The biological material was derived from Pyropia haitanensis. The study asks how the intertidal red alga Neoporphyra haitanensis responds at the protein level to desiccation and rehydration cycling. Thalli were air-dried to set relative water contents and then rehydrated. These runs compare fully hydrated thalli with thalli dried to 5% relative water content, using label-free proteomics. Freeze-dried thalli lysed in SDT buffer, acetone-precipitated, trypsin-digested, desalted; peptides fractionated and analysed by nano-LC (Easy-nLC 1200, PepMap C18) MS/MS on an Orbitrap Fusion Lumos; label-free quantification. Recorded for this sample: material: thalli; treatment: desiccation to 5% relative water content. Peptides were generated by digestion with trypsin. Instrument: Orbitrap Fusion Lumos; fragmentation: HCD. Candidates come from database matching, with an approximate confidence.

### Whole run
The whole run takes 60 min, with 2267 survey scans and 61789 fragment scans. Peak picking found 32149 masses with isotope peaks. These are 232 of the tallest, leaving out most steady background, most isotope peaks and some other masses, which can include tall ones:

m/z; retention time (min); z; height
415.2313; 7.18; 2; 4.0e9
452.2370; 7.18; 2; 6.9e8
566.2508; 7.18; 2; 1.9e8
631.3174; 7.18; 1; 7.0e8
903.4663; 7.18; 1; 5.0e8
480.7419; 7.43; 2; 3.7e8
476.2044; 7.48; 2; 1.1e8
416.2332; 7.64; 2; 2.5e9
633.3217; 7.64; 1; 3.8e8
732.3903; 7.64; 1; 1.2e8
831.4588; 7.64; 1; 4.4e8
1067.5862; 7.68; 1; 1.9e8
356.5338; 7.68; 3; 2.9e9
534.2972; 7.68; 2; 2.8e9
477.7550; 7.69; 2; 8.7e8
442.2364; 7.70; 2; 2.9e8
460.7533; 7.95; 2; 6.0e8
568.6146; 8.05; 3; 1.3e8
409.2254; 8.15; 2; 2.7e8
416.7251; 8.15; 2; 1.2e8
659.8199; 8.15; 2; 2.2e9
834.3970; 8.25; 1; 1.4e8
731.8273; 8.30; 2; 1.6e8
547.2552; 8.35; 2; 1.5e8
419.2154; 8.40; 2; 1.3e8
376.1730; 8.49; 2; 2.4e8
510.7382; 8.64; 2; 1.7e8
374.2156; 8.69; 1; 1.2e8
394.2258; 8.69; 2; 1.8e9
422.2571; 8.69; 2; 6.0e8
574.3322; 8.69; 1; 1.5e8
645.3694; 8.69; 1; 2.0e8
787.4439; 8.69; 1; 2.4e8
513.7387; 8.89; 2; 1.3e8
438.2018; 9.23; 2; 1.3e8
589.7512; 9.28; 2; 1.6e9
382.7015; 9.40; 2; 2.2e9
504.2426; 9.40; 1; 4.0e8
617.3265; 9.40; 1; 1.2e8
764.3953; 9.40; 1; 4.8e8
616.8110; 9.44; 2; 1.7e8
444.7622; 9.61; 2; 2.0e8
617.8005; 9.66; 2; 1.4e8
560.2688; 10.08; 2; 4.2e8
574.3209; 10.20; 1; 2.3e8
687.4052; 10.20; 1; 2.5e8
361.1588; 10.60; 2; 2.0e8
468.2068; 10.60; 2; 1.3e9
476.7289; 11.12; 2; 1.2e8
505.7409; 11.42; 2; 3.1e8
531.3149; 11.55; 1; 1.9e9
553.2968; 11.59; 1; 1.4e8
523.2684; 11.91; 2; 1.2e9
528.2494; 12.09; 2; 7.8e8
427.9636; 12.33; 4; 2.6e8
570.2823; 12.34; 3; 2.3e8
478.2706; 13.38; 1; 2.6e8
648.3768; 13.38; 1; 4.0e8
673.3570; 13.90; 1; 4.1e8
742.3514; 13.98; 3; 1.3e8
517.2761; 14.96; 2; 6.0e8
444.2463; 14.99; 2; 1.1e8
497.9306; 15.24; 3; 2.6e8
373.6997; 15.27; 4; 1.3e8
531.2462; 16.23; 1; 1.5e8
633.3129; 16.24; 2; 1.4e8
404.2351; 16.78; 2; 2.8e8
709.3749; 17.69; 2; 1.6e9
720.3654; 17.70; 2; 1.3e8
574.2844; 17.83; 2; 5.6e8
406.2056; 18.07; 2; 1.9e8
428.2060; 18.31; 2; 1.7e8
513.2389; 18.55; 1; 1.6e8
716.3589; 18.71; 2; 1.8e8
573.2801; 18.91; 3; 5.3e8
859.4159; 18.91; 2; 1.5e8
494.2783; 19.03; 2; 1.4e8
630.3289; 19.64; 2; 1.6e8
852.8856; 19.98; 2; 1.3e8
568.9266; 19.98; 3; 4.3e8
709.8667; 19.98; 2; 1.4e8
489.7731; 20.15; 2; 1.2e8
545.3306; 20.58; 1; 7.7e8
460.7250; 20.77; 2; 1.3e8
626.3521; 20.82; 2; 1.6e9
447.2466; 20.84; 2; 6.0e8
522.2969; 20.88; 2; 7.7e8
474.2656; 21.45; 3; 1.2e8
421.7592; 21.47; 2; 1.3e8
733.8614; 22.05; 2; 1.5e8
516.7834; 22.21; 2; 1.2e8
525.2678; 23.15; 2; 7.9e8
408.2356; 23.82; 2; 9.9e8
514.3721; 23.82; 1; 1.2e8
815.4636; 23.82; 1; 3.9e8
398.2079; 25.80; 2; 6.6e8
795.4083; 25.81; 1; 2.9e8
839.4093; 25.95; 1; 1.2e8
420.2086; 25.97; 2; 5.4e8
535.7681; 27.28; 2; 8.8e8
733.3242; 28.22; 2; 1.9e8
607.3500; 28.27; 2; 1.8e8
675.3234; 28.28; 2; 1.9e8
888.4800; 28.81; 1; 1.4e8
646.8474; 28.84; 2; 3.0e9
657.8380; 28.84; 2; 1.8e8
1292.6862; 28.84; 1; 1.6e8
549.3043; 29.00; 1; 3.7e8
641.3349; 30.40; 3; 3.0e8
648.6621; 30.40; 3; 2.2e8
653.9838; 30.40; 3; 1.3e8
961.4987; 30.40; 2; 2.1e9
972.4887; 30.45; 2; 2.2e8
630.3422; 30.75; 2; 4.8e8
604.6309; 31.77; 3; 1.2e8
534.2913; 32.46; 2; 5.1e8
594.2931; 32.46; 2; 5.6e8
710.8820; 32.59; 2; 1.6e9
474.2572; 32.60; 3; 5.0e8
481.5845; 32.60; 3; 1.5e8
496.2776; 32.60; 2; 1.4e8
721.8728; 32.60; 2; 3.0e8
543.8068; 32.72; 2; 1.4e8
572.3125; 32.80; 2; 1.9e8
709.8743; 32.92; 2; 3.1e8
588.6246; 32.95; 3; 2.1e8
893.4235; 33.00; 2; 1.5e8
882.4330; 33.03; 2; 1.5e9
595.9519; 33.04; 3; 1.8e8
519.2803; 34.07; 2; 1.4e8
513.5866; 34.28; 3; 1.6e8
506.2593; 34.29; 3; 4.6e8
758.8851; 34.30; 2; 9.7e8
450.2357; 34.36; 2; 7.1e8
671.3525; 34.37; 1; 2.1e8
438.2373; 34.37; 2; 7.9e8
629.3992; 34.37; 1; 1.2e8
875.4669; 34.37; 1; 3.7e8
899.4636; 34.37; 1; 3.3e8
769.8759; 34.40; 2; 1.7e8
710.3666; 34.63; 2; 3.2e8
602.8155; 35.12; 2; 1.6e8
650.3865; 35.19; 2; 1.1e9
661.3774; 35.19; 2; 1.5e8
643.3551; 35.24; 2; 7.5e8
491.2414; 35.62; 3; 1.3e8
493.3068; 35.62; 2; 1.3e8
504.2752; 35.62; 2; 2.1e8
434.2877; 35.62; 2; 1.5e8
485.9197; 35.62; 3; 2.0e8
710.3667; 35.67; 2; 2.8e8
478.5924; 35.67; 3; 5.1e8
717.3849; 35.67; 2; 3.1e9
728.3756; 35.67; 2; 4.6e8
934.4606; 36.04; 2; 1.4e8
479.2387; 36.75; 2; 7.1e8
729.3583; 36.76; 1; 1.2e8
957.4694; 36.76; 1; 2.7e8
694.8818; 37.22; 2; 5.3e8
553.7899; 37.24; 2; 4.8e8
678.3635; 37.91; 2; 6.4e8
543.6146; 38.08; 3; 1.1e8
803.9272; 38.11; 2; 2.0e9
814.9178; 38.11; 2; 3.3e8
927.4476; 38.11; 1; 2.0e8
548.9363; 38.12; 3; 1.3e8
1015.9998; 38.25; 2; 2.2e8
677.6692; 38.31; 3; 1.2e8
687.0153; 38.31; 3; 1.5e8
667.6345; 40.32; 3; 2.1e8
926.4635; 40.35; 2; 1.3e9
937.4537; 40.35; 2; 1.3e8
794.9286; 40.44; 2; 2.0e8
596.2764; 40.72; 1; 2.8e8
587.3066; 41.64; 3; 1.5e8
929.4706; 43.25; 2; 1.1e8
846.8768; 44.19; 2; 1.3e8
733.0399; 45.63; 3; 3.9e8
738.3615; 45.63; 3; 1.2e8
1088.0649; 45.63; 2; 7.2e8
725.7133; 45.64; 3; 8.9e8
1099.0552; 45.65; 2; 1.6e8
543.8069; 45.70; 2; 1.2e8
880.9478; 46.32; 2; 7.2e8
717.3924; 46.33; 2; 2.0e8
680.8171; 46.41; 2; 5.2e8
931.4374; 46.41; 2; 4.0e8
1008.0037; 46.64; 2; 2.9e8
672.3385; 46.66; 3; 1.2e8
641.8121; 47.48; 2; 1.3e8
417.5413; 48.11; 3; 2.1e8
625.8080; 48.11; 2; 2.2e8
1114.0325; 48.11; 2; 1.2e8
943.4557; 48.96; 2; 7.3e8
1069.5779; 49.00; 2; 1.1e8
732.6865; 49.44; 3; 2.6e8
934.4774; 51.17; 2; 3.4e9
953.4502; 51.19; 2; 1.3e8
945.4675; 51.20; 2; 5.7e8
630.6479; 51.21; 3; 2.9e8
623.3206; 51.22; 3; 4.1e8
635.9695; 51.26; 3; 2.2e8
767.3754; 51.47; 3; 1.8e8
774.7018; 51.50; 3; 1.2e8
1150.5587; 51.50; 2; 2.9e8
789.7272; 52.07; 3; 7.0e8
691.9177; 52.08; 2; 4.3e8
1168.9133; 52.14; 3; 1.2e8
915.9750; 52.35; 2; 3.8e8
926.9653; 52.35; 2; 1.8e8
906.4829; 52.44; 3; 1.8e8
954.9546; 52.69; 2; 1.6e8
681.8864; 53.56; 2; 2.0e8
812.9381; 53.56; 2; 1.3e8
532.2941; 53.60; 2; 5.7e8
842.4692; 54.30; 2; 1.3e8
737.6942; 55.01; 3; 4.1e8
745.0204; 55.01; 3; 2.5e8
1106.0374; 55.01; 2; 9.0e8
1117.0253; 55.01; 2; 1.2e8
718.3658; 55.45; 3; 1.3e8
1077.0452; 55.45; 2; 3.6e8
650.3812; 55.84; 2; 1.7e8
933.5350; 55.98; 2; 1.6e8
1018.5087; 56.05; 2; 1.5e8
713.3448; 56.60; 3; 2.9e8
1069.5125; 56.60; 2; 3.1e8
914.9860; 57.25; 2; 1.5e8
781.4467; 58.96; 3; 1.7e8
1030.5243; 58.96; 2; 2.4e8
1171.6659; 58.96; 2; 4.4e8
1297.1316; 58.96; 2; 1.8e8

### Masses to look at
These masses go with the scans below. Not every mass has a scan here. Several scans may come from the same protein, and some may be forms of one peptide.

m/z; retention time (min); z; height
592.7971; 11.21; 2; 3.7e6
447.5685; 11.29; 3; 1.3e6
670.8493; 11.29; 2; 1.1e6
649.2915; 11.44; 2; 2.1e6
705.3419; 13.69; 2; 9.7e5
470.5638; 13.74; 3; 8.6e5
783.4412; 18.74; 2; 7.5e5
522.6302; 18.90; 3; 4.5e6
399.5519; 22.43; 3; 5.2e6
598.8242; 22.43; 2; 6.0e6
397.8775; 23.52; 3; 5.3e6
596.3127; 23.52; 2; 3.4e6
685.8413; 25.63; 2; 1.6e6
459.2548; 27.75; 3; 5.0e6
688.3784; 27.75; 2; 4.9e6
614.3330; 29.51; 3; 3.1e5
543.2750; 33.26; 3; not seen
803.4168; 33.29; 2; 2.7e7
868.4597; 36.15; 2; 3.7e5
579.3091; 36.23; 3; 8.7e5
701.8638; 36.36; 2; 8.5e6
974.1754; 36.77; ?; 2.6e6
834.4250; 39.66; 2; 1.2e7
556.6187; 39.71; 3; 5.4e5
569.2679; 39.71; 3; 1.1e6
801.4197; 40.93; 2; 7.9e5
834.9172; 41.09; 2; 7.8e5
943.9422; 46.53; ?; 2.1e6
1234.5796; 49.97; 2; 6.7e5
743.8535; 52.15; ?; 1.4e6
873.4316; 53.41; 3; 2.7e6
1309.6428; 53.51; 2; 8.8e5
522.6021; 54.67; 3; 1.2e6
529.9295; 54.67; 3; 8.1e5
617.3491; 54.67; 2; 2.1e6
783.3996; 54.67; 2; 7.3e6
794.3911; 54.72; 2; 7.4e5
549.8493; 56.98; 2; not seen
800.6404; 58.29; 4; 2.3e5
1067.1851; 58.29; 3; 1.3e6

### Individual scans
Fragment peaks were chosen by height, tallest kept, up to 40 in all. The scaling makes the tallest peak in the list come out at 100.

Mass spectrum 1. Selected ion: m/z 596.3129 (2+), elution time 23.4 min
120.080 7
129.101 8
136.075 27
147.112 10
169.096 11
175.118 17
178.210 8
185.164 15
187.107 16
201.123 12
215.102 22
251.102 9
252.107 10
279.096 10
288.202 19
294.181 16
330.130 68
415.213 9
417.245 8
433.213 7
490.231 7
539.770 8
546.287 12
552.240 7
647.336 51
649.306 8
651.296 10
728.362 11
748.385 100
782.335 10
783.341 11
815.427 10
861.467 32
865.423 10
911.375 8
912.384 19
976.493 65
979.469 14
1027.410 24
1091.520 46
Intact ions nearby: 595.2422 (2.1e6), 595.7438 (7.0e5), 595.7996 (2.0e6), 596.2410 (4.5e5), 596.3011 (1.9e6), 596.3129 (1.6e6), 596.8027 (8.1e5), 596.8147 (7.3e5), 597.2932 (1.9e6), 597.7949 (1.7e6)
Labelled peaks:
immonium F	120.08
y1	147.11
a2	185.16
y2	294.18
y7^2+	433.21
y8^2+	490.23
y9^2+	539.77
y6	728.36
y7	865.42
y8	979.47
Best hit: LVNHFSAEFK
Assignment confidence: 0.90
Further peaks fit a co-eluting peptide: VDDLTTEELR, charge 2, m/z 595.80; its peaks: y1 175.12, b2 215.10, y2 288.20, b3 330.13, y3 417.25, y4 546.29, y5 647.34, y6 748.39, y7 861.47, y8 976.49, y9 1091.52

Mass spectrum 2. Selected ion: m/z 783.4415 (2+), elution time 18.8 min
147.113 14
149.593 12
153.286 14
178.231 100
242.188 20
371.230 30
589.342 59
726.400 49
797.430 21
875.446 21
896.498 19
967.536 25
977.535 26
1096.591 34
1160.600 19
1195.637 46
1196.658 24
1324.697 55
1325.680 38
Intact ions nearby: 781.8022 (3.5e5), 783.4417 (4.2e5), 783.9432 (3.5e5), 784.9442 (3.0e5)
Labelled peaks:
y1	147.11
b2	242.19
b3	371.23
y5	589.34
y6	726.40
y7	797.43
y8	896.50
y9	967.54
b9	977.54
y10	1096.59
y11	1195.64
y12	1324.70
Best hit: LKEVEAVAHPIMTK
Assignment confidence: 0.99

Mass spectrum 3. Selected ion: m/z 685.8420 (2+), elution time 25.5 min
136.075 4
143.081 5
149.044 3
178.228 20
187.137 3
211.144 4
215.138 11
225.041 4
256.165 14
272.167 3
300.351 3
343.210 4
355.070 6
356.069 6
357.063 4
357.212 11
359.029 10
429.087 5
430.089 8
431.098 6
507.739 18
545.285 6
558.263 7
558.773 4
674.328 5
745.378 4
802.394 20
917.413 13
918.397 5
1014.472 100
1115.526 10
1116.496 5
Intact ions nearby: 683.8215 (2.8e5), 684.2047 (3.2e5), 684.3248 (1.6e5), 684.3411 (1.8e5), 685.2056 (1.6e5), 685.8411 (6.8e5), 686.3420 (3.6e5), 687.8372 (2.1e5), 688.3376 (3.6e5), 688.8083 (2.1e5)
Labelled peaks:
b2	143.08
int. LT	215.14
b3	256.17
y2	272.17
y3	343.21
b4	357.21
y10^2+	507.74
y5	545.29
y11^2+	558.26
y6	674.33
y7	745.38
y8	802.39
y9	917.41
y10	1014.47
y11	1115.53
Best hit: AALTPDGAEAMAPR
Assignment confidence: 0.99

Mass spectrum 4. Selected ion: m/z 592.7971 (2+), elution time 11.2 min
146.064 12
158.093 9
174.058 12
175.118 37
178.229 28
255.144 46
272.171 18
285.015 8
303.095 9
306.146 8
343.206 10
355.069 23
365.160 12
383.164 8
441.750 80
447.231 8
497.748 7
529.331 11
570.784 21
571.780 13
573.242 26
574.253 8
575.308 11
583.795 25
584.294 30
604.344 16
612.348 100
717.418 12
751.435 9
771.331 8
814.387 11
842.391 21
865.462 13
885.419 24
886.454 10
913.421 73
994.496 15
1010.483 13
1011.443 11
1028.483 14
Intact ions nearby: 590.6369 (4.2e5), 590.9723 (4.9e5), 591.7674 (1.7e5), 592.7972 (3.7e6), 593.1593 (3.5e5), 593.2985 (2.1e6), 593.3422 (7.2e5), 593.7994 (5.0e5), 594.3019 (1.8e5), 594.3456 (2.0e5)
Labelled peaks:
a1	146.06
y1-NH3	158.09
b1	174.06
y1	175.12
y2-NH3	255.14
y2	272.17
b2	303.10
y3	343.21
y8^2+	441.75
y9-NH3^2+	497.75
b4	573.24
precursor-H2O^2+	583.80
precursor-NH3^2+	584.29
y6	612.35
y7-NH3	751.44
b6	771.33
a7	814.39
b7	842.39
y8-NH3	865.46
a8	885.42
b8	913.42
y9-NH3	994.50
b9	1010.48
Best hit: [Acetyl]-MENRPTAAPR
Assignment confidence: 0.99

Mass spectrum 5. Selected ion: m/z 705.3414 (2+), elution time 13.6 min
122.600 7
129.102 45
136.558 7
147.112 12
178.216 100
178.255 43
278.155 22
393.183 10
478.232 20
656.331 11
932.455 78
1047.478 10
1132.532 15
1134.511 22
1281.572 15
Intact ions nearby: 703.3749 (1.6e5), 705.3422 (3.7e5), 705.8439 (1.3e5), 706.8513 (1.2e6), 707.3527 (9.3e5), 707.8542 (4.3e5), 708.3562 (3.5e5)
Labelled peaks:
y1-H2O	129.10
y1	147.11
y2	278.16
y3	393.18
b4	478.23
y8	932.46
y9	1047.48
b10	1132.53
y10	1134.51
y11	1281.57
Best hit: KFSDPSVQQDMK
Assignment confidence: 0.99

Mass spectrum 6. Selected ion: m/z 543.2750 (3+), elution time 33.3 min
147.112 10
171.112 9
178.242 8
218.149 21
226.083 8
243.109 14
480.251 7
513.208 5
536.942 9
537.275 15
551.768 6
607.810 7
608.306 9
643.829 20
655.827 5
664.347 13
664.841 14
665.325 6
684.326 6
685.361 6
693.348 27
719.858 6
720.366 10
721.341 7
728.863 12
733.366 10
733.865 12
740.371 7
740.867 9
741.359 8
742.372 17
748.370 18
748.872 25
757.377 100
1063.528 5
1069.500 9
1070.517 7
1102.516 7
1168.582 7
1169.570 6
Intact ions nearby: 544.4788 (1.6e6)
Labelled peaks: no ion series assigned
Best hit: none found

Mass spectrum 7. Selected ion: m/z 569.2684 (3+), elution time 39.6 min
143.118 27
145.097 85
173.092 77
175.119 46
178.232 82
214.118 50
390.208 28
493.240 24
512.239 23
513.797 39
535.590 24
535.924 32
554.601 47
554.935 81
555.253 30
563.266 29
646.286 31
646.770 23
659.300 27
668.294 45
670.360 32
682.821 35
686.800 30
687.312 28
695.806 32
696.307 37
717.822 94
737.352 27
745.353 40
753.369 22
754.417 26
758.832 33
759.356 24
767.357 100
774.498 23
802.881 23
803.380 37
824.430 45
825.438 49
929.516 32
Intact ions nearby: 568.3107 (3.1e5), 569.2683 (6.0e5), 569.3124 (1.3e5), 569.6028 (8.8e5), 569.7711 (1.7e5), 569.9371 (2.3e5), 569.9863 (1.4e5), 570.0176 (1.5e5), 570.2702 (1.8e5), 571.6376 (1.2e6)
Labelled peaks:
a2	145.10
b2	173.09
y1	175.12
y3	390.21
precursor-H2O^3+	563.27
y11^2+	668.29
y12^2+	717.82
y13-NH3^2+	758.83
y13^2+	767.36
y14^2+	802.88
y14^2+ isotope	803.38
Best hit: TAVVTVPAYFNDSQR with a calcium ion in place of two protons (+37.947 Da); the site is not settled
Assignment confidence: 0.25

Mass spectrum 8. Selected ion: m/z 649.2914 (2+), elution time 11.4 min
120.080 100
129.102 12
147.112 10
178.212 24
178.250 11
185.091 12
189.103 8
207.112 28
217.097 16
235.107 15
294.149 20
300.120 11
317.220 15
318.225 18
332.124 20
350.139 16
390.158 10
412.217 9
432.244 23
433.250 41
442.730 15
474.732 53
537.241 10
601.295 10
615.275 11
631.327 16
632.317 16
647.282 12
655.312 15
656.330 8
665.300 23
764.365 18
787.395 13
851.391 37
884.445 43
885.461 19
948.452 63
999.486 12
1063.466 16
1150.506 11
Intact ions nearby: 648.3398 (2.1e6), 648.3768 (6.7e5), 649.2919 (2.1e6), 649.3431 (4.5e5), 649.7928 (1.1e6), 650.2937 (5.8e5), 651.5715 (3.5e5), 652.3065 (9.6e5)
Labelled peaks:
immonium F	120.08
y1-H2O	129.10
y1	147.11
int. PS	185.09
a2	207.11
b2-H2O	217.10
b2	235.11
y2	294.15
int. SDP	300.12
b3-H2O	332.12
b3	350.14
y8-CH4SO^2+	442.73
y8^2+	474.73
y4	537.24
y5-CH4SO	601.30
b6-H2O	615.28
y5-H2O	647.28
int. PSVQQD	655.31
y5	665.30
y6	764.37
y7-CH4SO	787.40
y7	851.39
y8-CH4SO	884.45
y8	948.45
y9	1063.47
y10	1150.51
Best hit: FSDPSVQQDM[Oxidation]K
Assignment confidence: 0.99

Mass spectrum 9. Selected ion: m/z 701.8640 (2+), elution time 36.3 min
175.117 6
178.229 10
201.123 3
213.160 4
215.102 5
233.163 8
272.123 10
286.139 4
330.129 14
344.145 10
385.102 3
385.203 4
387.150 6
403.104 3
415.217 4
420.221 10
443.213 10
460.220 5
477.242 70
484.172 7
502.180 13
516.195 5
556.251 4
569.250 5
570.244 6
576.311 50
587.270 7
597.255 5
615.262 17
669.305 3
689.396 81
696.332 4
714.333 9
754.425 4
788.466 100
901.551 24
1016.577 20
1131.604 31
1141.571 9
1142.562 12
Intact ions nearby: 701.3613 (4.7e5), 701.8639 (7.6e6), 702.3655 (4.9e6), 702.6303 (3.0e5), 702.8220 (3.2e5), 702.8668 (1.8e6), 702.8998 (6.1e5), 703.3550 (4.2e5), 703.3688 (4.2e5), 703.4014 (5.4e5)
Labelled peaks:
y1	175.12
int. IV	213.16
int. DV	215.10
b3	272.12
int. DVD	330.13
int. DDI	344.15
b4	387.15
y4	420.22
int. VDDI	443.21
y5-NH3	460.22
y5	477.24
b5-H2O	484.17
b5	502.18
y6	576.31
a6	587.27
b6-H2O	597.26
b6	615.26
y7	689.40
b7	714.33
y8	788.47
y9	901.55
y10	1016.58
y11	1131.60
Best hit: GDVDDIVLVGGSTR
Assignment confidence: 0.99

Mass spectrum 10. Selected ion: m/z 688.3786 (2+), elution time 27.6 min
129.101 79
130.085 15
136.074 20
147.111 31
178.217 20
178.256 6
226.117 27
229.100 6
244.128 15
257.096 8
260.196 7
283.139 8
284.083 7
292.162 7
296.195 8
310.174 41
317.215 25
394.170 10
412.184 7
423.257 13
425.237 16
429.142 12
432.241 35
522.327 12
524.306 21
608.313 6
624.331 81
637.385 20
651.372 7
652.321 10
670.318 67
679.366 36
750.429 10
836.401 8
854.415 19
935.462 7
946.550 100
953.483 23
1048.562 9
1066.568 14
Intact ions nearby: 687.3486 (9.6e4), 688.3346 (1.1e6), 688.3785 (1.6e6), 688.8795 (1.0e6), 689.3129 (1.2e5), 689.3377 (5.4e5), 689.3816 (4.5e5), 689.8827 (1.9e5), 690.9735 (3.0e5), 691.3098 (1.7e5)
Labelled peaks:
y1-H2O	129.10
y1-NH3	130.09
immonium Y	136.07
y1	147.11
int. DK	244.13
b3-H2O	284.08
y2-H2O	292.16
int. PVV	296.20
y2	310.17
b4-H2O	412.18
y3	423.26
int. PVVE	425.24
y4	522.33
int. PVVEV	524.31
int. PVVEVL	637.39
y5	651.37
precursor-H2O^2+	679.37
y6	750.43
b8-H2O	836.40
b8	854.42
b9-H2O	935.46
y8	946.55
b9	953.48
b10-H2O	1048.56
b10	1066.57
Best hit: EGDKPVVEVLYK
Assignment confidence: 0.99

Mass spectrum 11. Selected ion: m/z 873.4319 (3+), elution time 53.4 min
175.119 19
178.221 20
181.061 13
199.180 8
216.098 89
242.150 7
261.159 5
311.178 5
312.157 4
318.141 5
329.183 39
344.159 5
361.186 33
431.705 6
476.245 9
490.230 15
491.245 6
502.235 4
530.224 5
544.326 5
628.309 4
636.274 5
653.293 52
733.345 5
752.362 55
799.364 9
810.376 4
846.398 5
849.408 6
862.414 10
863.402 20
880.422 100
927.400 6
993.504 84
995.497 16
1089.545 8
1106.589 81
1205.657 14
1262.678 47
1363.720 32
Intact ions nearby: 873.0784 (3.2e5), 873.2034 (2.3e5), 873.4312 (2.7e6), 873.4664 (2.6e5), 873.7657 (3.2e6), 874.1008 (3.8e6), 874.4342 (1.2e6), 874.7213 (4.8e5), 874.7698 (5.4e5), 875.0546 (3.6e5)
Labelled peaks:
y1	175.12
b2	216.10
int. QI	242.15
int. IF	261.16
b3-H2O	311.18
b3-NH3	312.16
y5-H2O^2+	318.14
b3	329.18
y3-NH3	344.16
y3	361.19
y7-H2O^2+	431.71
b4	476.25
y4	490.23
y5-NH3	636.27
y5	653.29
y6	752.36
b7-NH3	810.38
y7-H2O	862.41
y7-NH3	863.40
y7	880.42
y8	993.50
y9	1106.59
y10	1205.66
y11	1262.68
y12	1363.72
Best hit: SQIFSTYADNQTGVLIQVYEGER
Assignment confidence: 0.99

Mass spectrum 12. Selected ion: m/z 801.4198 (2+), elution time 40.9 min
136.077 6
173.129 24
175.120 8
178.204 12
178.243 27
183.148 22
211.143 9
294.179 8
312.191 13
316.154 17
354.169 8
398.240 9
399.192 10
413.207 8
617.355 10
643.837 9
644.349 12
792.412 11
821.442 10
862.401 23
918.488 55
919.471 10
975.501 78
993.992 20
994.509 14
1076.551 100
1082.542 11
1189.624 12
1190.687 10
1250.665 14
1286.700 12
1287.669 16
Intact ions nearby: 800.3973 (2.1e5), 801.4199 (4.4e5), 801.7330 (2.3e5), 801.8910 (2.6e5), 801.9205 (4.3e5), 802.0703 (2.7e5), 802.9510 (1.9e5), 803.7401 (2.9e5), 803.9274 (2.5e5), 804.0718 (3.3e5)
Labelled peaks:
a2	173.13
y1	175.12
b3	316.15
b4	413.21
y13^2+	643.84
precursor-H2O^2+	792.41
y8	821.44
y9	918.49
y10	975.50
y11	1076.55
y12	1189.62
y13	1286.70
Best hit: SLDPITGPGFSVAGQR
Assignment confidence: 0.90

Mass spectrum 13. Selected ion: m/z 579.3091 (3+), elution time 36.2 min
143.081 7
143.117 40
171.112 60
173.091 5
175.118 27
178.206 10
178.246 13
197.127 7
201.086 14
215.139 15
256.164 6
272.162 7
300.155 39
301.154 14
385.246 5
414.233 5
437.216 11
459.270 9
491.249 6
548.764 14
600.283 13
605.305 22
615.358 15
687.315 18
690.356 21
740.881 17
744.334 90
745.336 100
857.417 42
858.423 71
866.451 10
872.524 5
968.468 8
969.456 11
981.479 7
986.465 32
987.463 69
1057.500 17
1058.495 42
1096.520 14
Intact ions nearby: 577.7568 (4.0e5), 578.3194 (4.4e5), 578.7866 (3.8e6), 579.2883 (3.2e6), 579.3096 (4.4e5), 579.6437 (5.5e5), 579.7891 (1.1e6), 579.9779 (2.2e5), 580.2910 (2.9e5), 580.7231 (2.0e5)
Labelled peaks:
b2	143.08
y1	175.12
b3	256.16
b5	414.23
y5	459.27
y11^2+	491.25
y12^2+	548.76
y13^2+	605.31
y7	615.36
y15^2+	690.36
y16^2+	740.88
y10	866.45
y11	981.48
y12	1096.52
Best hit: AALTGLLDDGGHGVAAAAR
Assignment confidence: 0.99

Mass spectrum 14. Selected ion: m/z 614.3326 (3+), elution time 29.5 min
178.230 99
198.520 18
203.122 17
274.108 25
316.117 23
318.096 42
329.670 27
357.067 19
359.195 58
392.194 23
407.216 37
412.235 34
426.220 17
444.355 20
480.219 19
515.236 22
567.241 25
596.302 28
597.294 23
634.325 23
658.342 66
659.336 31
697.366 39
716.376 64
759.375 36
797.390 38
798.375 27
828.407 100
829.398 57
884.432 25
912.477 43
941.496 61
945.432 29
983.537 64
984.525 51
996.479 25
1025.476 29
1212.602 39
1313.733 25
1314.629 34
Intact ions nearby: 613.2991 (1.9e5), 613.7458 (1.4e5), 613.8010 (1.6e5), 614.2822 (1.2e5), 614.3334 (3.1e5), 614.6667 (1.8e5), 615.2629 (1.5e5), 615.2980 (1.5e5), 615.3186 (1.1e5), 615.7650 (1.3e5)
Labelled peaks:
y6^2+	329.67
y3	359.20
b7^2+	407.22
y6	658.34
b6	716.38
y7	759.38
b8	912.48
b9	983.54
Best hit: SEFRPVPVAVTPTTPDK
Assignment confidence: 0.90

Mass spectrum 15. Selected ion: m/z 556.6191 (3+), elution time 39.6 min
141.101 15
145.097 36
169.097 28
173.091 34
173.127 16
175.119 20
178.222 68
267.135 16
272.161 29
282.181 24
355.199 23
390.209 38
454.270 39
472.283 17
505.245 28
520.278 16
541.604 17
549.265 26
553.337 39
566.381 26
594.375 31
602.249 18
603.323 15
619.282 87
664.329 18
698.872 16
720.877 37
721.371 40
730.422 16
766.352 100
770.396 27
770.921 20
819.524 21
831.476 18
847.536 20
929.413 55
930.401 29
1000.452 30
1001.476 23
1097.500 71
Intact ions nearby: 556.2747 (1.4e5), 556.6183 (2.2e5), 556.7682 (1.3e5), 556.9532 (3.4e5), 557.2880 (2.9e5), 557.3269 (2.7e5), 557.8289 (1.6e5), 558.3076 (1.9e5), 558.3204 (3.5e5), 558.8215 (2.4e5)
Labelled peaks:
a2	145.10
int. PA	169.10
b2	173.09
y1	175.12
b3	272.16
y3	390.21
b5-H2O	454.27
b5	472.28
y4	505.25
y9^2+	549.27
b6-H2O	553.34
y5-NH3	602.25
y5	619.28
y6	766.35
y7	929.41
y8	1000.45
y9	1097.50
Best hit: TAVVTVPAYFNDSQR
Assignment confidence: 0.99

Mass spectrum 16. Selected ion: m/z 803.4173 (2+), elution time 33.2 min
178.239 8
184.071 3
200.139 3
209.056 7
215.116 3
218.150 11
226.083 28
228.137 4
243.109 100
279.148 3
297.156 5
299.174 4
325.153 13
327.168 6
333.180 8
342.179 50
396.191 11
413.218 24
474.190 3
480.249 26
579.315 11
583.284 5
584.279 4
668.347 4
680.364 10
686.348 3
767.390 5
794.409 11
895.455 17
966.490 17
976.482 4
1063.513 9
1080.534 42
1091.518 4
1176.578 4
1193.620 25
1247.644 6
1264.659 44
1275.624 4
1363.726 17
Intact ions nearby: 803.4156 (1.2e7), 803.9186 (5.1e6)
Labelled peaks:
y2-H2O	200.14
a2	215.12
y2	218.15
b2-NH3	226.08
int. QV	228.14
b2	243.11
int. QVA	299.17
b3-NH3	325.15
y3	333.18
b3	342.18
b4-NH3	396.19
b4	413.22
y4	480.25
y5	579.32
y6	680.36
y7	794.41
y8	895.46
y9	966.49
y10-NH3	1063.51
y10	1080.53
y11-NH3	1176.58
y11	1193.62
y12-NH3	1247.64
y12	1264.66
y13	1363.73
Best hit: NQVAINATNTVFDAK
Assignment confidence: 0.99

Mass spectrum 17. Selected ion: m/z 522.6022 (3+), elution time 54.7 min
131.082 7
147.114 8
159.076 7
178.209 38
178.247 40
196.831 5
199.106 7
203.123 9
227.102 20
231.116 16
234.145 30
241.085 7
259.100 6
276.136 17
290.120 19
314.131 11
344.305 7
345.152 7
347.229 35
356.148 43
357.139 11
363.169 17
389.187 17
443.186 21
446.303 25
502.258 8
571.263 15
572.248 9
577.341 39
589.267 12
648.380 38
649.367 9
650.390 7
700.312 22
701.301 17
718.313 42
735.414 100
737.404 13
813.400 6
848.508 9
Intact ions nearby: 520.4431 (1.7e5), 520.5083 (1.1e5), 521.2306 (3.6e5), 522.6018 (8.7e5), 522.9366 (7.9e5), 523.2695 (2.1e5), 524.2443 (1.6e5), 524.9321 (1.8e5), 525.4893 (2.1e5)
Labelled peaks:
int. SA-CO	131.08
y1	147.11
int. SA	159.08
int. MV-CO	203.12
int. PE	227.10
int. MV	231.12
y2	234.15
b2	276.14
int. SAM	290.12
y3	347.23
int. PEE	356.15
b3	363.17
int. SAMV	389.19
y4	446.30
b5-H2O	571.26
b5-NH3	572.25
y5	577.34
b5	589.27
y6	648.38
b6	718.31
y7	735.41
y8	848.51
Best hit: QFSPEEISAMVLSK
Assignment confidence: 0.99

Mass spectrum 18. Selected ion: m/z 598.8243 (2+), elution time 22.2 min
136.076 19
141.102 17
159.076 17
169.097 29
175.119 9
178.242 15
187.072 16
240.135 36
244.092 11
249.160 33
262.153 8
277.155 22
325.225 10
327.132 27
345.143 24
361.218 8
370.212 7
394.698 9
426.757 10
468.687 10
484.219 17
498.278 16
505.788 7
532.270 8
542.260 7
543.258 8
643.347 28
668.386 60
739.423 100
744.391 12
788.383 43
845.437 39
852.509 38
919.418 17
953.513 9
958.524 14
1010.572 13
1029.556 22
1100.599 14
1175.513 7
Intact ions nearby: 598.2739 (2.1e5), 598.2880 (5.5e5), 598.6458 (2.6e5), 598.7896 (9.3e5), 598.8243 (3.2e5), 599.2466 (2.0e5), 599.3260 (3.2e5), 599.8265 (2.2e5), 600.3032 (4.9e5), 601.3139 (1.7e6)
Labelled peaks:
a2	159.08
y1	175.12
b2	187.07
b3	244.09
y2	262.15
b4-H2O	327.13
b4	345.14
y3	361.22
y7^2+	370.21
y8^2+	426.76
y4	498.28
y10^2+	505.79
y6	668.39
y7	739.42
y8	852.51
y10	1010.57
Best hit: DAGTIAGLHVSR
Assignment confidence: 0.99

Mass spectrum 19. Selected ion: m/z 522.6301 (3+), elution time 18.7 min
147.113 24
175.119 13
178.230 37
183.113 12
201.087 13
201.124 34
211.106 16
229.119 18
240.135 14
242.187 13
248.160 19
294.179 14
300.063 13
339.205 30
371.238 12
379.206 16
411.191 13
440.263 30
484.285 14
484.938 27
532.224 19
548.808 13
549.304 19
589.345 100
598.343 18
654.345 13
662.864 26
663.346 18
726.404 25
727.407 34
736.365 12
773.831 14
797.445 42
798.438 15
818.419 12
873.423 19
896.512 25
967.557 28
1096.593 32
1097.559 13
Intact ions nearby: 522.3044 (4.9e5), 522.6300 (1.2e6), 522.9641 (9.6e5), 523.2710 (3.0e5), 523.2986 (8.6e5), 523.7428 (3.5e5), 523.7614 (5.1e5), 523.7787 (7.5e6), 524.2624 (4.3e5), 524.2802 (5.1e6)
The same neutral mass as scan 2, in a different charge state and at about the same time. The peaks in common include scan 2's b3, y1, y5, y6, y7, y8, y9 and y10.
Labelled peaks:
y1	147.11
b2	242.19
y2	248.16
b3	371.24
y3	379.21
y9^2+	484.29
y13^3+	484.94
y10^2+	548.81
y5	589.35
y11^2+	598.34
y12-NH3^2+	654.35
y12^2+	662.86
y6	726.40
y7	797.45
y8	896.51
y9	967.56
y10	1096.59
Best hit: LKEVEAVAHPIMTK
Assignment confidence: 0.99

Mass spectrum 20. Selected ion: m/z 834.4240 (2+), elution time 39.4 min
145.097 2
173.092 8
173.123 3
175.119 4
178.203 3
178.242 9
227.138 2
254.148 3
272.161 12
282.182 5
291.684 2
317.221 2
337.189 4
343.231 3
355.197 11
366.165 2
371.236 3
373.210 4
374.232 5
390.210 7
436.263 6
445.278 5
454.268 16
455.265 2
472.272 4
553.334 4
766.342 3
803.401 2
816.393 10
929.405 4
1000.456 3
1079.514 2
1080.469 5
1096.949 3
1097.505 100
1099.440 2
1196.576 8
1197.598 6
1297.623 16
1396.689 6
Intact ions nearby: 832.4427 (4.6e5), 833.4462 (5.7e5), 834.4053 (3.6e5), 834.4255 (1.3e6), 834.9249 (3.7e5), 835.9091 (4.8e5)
Same neutral mass as scan 15, in a different charge state and at about the same time. Recurring here: scan 15's b3, b5, y1, y3, y6, y7, y8 and y9.
Labelled peaks:
a2	145.10
b2	173.09
y1	175.12
b3-H2O	254.15
b3	272.16
b4	371.24
y3	390.21
b5-H2O	454.27
b5	472.27
b6-H2O	553.33
y6	766.34
y7	929.41
y8	1000.46
y9-NH3	1080.47
y9	1097.51
y10	1196.58
y11	1297.62
y12	1396.69
Best hit: TAVVTVPAYFNDSQR
Assignment confidence: 0.99

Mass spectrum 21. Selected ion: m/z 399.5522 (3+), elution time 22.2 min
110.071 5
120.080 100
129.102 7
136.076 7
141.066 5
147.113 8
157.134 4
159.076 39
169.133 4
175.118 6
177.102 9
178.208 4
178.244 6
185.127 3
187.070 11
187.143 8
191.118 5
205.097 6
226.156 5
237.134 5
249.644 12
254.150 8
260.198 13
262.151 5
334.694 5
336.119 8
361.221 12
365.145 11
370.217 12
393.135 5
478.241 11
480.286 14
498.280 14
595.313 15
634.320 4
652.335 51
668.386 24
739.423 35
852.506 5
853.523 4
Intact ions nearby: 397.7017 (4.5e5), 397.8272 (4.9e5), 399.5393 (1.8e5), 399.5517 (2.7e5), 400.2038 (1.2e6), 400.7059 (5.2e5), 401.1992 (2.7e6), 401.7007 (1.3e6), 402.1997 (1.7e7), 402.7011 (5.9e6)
The same neutral mass as scan 18, at another charge and at about the same time. Recurring here: scan 18's y1, y2, y3, y4, y6, y7, y7^2+ and y8.
Labelled peaks:
immonium H	110.07
a2	159.08
y1	175.12
b2	187.07
y4^2+	249.64
y2	262.15
y6^2+	334.69
y3	361.22
y7^2+	370.22
y4	498.28
y6	668.39
y7	739.42
y8	852.51
Best hit: DAGTIAGLHVSR
Assignment confidence: 0.99

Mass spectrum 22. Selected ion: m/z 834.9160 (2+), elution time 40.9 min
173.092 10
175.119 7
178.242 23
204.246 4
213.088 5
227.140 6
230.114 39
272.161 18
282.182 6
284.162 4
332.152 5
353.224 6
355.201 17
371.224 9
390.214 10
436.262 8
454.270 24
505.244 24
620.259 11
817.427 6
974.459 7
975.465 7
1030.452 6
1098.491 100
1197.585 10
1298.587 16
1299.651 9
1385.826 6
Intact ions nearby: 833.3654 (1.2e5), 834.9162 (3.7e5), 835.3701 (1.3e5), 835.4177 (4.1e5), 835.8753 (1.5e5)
Compared with scan 15, the neutral mass is about 0.98 Da heavier. Shared peaks include scan 15's b2, b3, y1, y3 and y4. Shifted by that mass: scan 15's y5 to 620.26, y9 to 1098.49.
Labelled peaks:
b2	173.09
y1	175.12
b3	272.16
b4-H2O	353.22
b4	371.22
y3	390.21
b5-H2O	454.27
y4	505.24
y5	620.26
y9	1098.49
y11	1298.59
Best hit: TAVVTVPAYFN[Deamidated]DSQR
Assignment confidence: 0.98

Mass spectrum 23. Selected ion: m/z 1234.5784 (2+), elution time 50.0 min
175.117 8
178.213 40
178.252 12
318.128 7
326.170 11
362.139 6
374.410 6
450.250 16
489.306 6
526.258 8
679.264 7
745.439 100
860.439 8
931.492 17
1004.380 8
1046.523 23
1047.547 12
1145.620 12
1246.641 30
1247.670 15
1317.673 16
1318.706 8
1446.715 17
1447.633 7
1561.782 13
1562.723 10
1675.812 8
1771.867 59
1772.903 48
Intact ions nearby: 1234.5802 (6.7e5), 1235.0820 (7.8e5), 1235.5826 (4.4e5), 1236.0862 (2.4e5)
Labelled peaks: no ion series assigned
Best hit: no reliable match

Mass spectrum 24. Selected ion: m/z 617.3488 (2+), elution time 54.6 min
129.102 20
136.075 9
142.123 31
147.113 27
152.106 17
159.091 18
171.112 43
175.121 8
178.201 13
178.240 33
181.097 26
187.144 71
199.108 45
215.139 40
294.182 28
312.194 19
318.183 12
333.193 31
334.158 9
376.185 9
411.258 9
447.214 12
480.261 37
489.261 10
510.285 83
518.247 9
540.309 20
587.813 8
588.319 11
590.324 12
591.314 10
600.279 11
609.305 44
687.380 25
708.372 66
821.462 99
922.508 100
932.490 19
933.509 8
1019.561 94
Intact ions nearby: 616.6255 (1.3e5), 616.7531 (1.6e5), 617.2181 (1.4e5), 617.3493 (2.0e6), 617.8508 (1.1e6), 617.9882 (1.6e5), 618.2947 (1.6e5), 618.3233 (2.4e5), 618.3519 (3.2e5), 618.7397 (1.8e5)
Labelled peaks:
y1-H2O	129.10
y1	147.11
immonium W	159.09
int. TP-CO	171.11
int. TP-H2O	181.10
a2	187.14
int. TP	199.11
b2	215.14
b3-H2O	294.18
b3	312.19
y2	333.19
int. FW	334.16
int. VEF	376.19
int. PTLV	411.26
y3	480.26
y8^2+	510.29
y4	609.31
y5	708.37
y6	821.46
y7	922.51
y8	1019.56
Best hit: LTPTLVEFWK
Assignment confidence: 0.99

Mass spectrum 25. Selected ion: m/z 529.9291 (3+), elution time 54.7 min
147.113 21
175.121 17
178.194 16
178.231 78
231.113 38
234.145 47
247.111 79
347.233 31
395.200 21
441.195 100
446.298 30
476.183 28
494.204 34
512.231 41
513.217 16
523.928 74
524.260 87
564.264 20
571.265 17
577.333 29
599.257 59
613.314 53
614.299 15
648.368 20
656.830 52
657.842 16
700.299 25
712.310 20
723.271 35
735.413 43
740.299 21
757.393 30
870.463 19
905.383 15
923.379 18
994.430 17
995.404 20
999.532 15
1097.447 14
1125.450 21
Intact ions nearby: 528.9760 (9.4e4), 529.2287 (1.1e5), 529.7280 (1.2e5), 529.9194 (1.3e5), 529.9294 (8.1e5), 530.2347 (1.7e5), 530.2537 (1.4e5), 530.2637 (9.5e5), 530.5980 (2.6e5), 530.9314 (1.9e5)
Against scan 17, the neutral mass is about 21.98 Da heavier. Shared peaks include scan 17's y1, y2, y3, y4, y5, y6 and y7. Moved by the same mass: scan 17's b6 to 740.30.
Labelled peaks:
y1	147.11
y2	234.15
y3	347.23
y4	446.30
precursor-H2O^3+	523.93
precursor-NH3^3+	524.26
b5-H2O	571.27
y5	577.33
y11^2+	613.31
y6	648.37
y12^2+	656.83
b6-NH3	723.27
y7	735.41
b6	740.30
b8-NH3	923.38
b9-NH3	994.43
y9	999.53
b10-NH3	1125.45
Best hit: QFSPEEISAMVLSK with a sodium ion in place of a proton (+21.982 Da); the site is not settled
Assignment confidence: 0.90

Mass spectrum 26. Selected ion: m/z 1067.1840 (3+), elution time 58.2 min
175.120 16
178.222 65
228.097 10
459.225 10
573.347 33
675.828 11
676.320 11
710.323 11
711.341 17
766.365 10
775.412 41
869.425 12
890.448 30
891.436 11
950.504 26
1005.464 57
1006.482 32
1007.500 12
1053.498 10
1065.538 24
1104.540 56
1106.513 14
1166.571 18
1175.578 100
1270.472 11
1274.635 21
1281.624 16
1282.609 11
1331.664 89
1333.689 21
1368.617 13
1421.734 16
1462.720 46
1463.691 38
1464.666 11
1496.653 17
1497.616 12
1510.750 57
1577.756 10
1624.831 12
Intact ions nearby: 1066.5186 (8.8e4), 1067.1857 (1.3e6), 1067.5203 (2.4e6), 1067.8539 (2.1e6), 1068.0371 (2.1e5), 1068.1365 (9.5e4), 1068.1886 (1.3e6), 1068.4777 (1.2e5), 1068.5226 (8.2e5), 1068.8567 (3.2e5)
Labelled peaks:
y1	175.12
b3-H2O	228.10
b6	459.23
y4	573.35
b15-H2O^2+	675.83
b16-H2O^2+	711.34
y6	775.41
b19^2+	869.43
y7	890.45
b11	950.50
y8	1005.46
b12	1065.54
y9	1104.54
b13	1166.57
y10	1175.58
y11	1274.64
b14	1281.62
y12	1331.66
b15	1368.62
y13	1462.72
b30^2+	1463.69
Best hit: SSAAAALGHLADTDSAGQLMGVAVDDSDWLVR
Assignment confidence: 0.99

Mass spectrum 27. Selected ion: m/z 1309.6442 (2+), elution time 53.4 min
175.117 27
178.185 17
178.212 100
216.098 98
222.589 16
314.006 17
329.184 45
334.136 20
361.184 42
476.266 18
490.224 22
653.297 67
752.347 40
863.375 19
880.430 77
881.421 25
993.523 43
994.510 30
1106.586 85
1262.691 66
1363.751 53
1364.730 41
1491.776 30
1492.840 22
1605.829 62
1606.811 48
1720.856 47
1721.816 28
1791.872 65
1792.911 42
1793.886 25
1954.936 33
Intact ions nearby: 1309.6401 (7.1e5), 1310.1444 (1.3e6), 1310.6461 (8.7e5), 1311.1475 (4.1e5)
The same neutral mass as scan 11, in a different charge state and at about the same time. Recurring here: that scan's y1, y3, y4, y5, y6, y7, y9 and y11.
Labelled peaks:
y1	175.12
b2	216.10
b3	329.18
y3	361.18
y4	490.22
y5	653.30
y6	752.35
y7-NH3	863.38
y7	880.43
b8-NH3	881.42
y9	1106.59
y11	1262.69
y13	1491.78
y14	1605.83
y15	1720.86
b16-NH3	1721.82
y16	1791.87
y17	1954.94
Best hit: SQIFSTYADNQTGVLIQVYEGER
Assignment confidence: 0.99

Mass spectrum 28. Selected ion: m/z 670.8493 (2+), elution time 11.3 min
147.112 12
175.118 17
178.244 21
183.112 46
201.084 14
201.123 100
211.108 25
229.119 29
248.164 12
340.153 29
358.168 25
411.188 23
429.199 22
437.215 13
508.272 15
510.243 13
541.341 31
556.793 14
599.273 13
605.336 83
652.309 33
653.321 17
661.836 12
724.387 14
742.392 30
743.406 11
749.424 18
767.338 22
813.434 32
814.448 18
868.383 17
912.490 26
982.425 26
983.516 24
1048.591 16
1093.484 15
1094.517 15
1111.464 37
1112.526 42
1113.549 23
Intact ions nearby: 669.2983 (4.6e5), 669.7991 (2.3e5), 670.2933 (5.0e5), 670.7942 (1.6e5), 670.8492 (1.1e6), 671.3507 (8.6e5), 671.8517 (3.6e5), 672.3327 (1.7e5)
Labelled peaks:
y1	147.11
a2	201.12
b2-H2O	211.11
b2	229.12
y2	248.16
b3-H2O	340.15
b3	358.17
b4-H2O	411.19
b4	429.20
y4	508.27
y10^2+	556.79
y5	605.34
precursor-H2O^2+	661.84
y6-H2O	724.39
y6	742.39
y7	813.43
y8	912.49
y9	983.52
Best hit: EVEAVAHPIM[Oxidation]TK
Assignment confidence: 0.99

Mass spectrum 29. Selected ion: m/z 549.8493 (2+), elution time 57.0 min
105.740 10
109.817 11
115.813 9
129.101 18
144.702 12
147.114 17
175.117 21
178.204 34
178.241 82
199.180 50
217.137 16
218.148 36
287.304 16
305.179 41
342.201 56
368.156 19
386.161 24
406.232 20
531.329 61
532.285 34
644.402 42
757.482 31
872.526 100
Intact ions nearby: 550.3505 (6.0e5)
Labelled peaks:
y1	175.12
a2	199.18
b3	342.20
y5	531.33
y6	644.40
y7	757.48
y8	872.53
Best hit: LLDLLTVVGR
Assignment confidence: 0.99

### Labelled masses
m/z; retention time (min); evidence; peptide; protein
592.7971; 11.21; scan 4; [Acetyl]-MENRPTAAPR; Uncharacterized protein (A0ACC3BN16)
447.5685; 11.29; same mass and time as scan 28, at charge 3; EVEAVAHPIM[Oxidation]TK; Uncharacterized protein (A0ACC3BQT9)
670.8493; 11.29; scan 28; EVEAVAHPIM[Oxidation]TK; Uncharacterized protein (A0ACC3BQT9)
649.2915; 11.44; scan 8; FSDPSVQQDM[Oxidation]K; Uncharacterized protein (A0ACC3BQT9)
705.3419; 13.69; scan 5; KFSDPSVQQDMK; Uncharacterized protein (A0ACC3BQT9)
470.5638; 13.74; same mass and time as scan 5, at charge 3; KFSDPSVQQDMK; Uncharacterized protein (A0ACC3BQT9)
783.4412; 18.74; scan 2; LKEVEAVAHPIMTK; Uncharacterized protein (A0ACC3BQT9)
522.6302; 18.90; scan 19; LKEVEAVAHPIMTK; Uncharacterized protein (A0ACC3BQT9)
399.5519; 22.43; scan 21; DAGTIAGLHVSR; Uncharacterized protein (A0ACC3BQT9)
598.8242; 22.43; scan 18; DAGTIAGLHVSR; Uncharacterized protein (A0ACC3BQT9)
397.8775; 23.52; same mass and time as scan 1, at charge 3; LVNHFSAEFK; Uncharacterized protein (A0ACC3BQT9)
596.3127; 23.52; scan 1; LVNHFSAEFK; Uncharacterized protein (A0ACC3BQT9)
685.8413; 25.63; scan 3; AALTPDGAEAMAPR; Uncharacterized protein (A0ACC3BVY2)
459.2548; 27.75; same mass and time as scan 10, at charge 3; EGDKPVVEVLYK; a variant or close relative of Uncharacterized protein (A0ACC3BQT9)
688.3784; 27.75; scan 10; EGDKPVVEVLYK; a variant or close relative of Uncharacterized protein (A0ACC3BQT9)
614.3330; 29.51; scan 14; SEFRPVPVAVTPTTPDK; Uncharacterized protein (A0ACC3CIG3)
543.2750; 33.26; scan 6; unlabelled; -
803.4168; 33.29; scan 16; NQVAINATNTVFDAK; Uncharacterized protein (A0ACC3BQT9)
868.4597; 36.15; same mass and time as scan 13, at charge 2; AALTGLLDDGGHGVAAAAR; Uncharacterized protein (A0ACC3BVY2)
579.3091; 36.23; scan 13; AALTGLLDDGGHGVAAAAR; Uncharacterized protein (A0ACC3BVY2)
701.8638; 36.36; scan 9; GDVDDIVLVGGSTR; Uncharacterized protein (A0ACC3BQT9)
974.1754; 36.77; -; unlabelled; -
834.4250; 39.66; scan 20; TAVVTVPAYFNDSQR; Uncharacterized protein (A0ACC3BQT9)
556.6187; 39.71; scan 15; TAVVTVPAYFNDSQR; Uncharacterized protein (A0ACC3BQT9)
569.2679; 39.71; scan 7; TAVVTVPAYFNDSQR plus a calcium ion in place of two protons (+37.947 Da), site not determined (only a guess); Uncharacterized protein (A0ACC3BQT9), if the peptide is right
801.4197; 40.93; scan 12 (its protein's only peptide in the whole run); SLDPITGPGFSVAGQR; Uncharacterized protein (A0ACC3C1Y9) (rests on one peptide)
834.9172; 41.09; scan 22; TAVVTVPAYFN[Deamidated]DSQR; Uncharacterized protein (A0ACC3BQT9)
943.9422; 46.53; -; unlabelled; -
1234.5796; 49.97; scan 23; unlabelled; -
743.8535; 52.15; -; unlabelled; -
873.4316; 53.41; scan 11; SQIFSTYADNQTGVLIQVYEGER; Uncharacterized protein (A0ACC3BQT9)
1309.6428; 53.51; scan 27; SQIFSTYADNQTGVLIQVYEGER; Uncharacterized protein (A0ACC3BQT9)
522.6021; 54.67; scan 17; QFSPEEISAMVLSK; Uncharacterized protein (A0ACC3BQT9)
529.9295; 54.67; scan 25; QFSPEEISAMVLSK, carrying a sodium ion in place of a proton (+21.982 Da) at an undetermined site; Uncharacterized protein (A0ACC3BQT9)
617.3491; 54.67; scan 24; LTPTLVEFWK; Uncharacterized protein (A0ACC3BN28)
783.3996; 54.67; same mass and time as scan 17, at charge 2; QFSPEEISAMVLSK; Uncharacterized protein (A0ACC3BQT9)
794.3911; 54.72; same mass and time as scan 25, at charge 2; QFSPEEISAMVLSK with a sodium ion in place of a proton (+21.982 Da) (unlocalised); Uncharacterized protein (A0ACC3BQT9)
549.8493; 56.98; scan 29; LLDLLTVVGR; Uncharacterized protein (A0ACC3CIG3)
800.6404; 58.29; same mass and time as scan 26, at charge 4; SSAAAALGHLADTDSAGQLMGVAVDDSDWLVR; Uncharacterized protein (A0ACC3BVY2)
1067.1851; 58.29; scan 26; SSAAAALGHLADTDSAGQLMGVAVDDSDWLVR; Uncharacterized protein (A0ACC3BVY2)

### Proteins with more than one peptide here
- Scans 1, 2, 5, 8, 9, 10, 11, 15, 16, 17, 18, 19, 20, 21, 22, 25, 27 and 28: 12 peptides of Uncharacterized protein (I4F81_002479, A0ACC3BQT9, Pyropia yezoensis) or of its close relatives. Scan 7 may belong here too.
- Scans 3, 13 and 26: 3 peptides of Uncharacterized protein (I4F81_004621, A0ACC3BVY2, Pyropia yezoensis). These scans cover residues 32-45, 157-188 and 281-299 of its 326 residues.
- Scans 14 and 29: 2 peptides of Uncharacterized protein (I4F81_012464, A0ACC3CIG3, Pyropia yezoensis). These scans cover residues 187-203 and 231-240 of its 316 residues.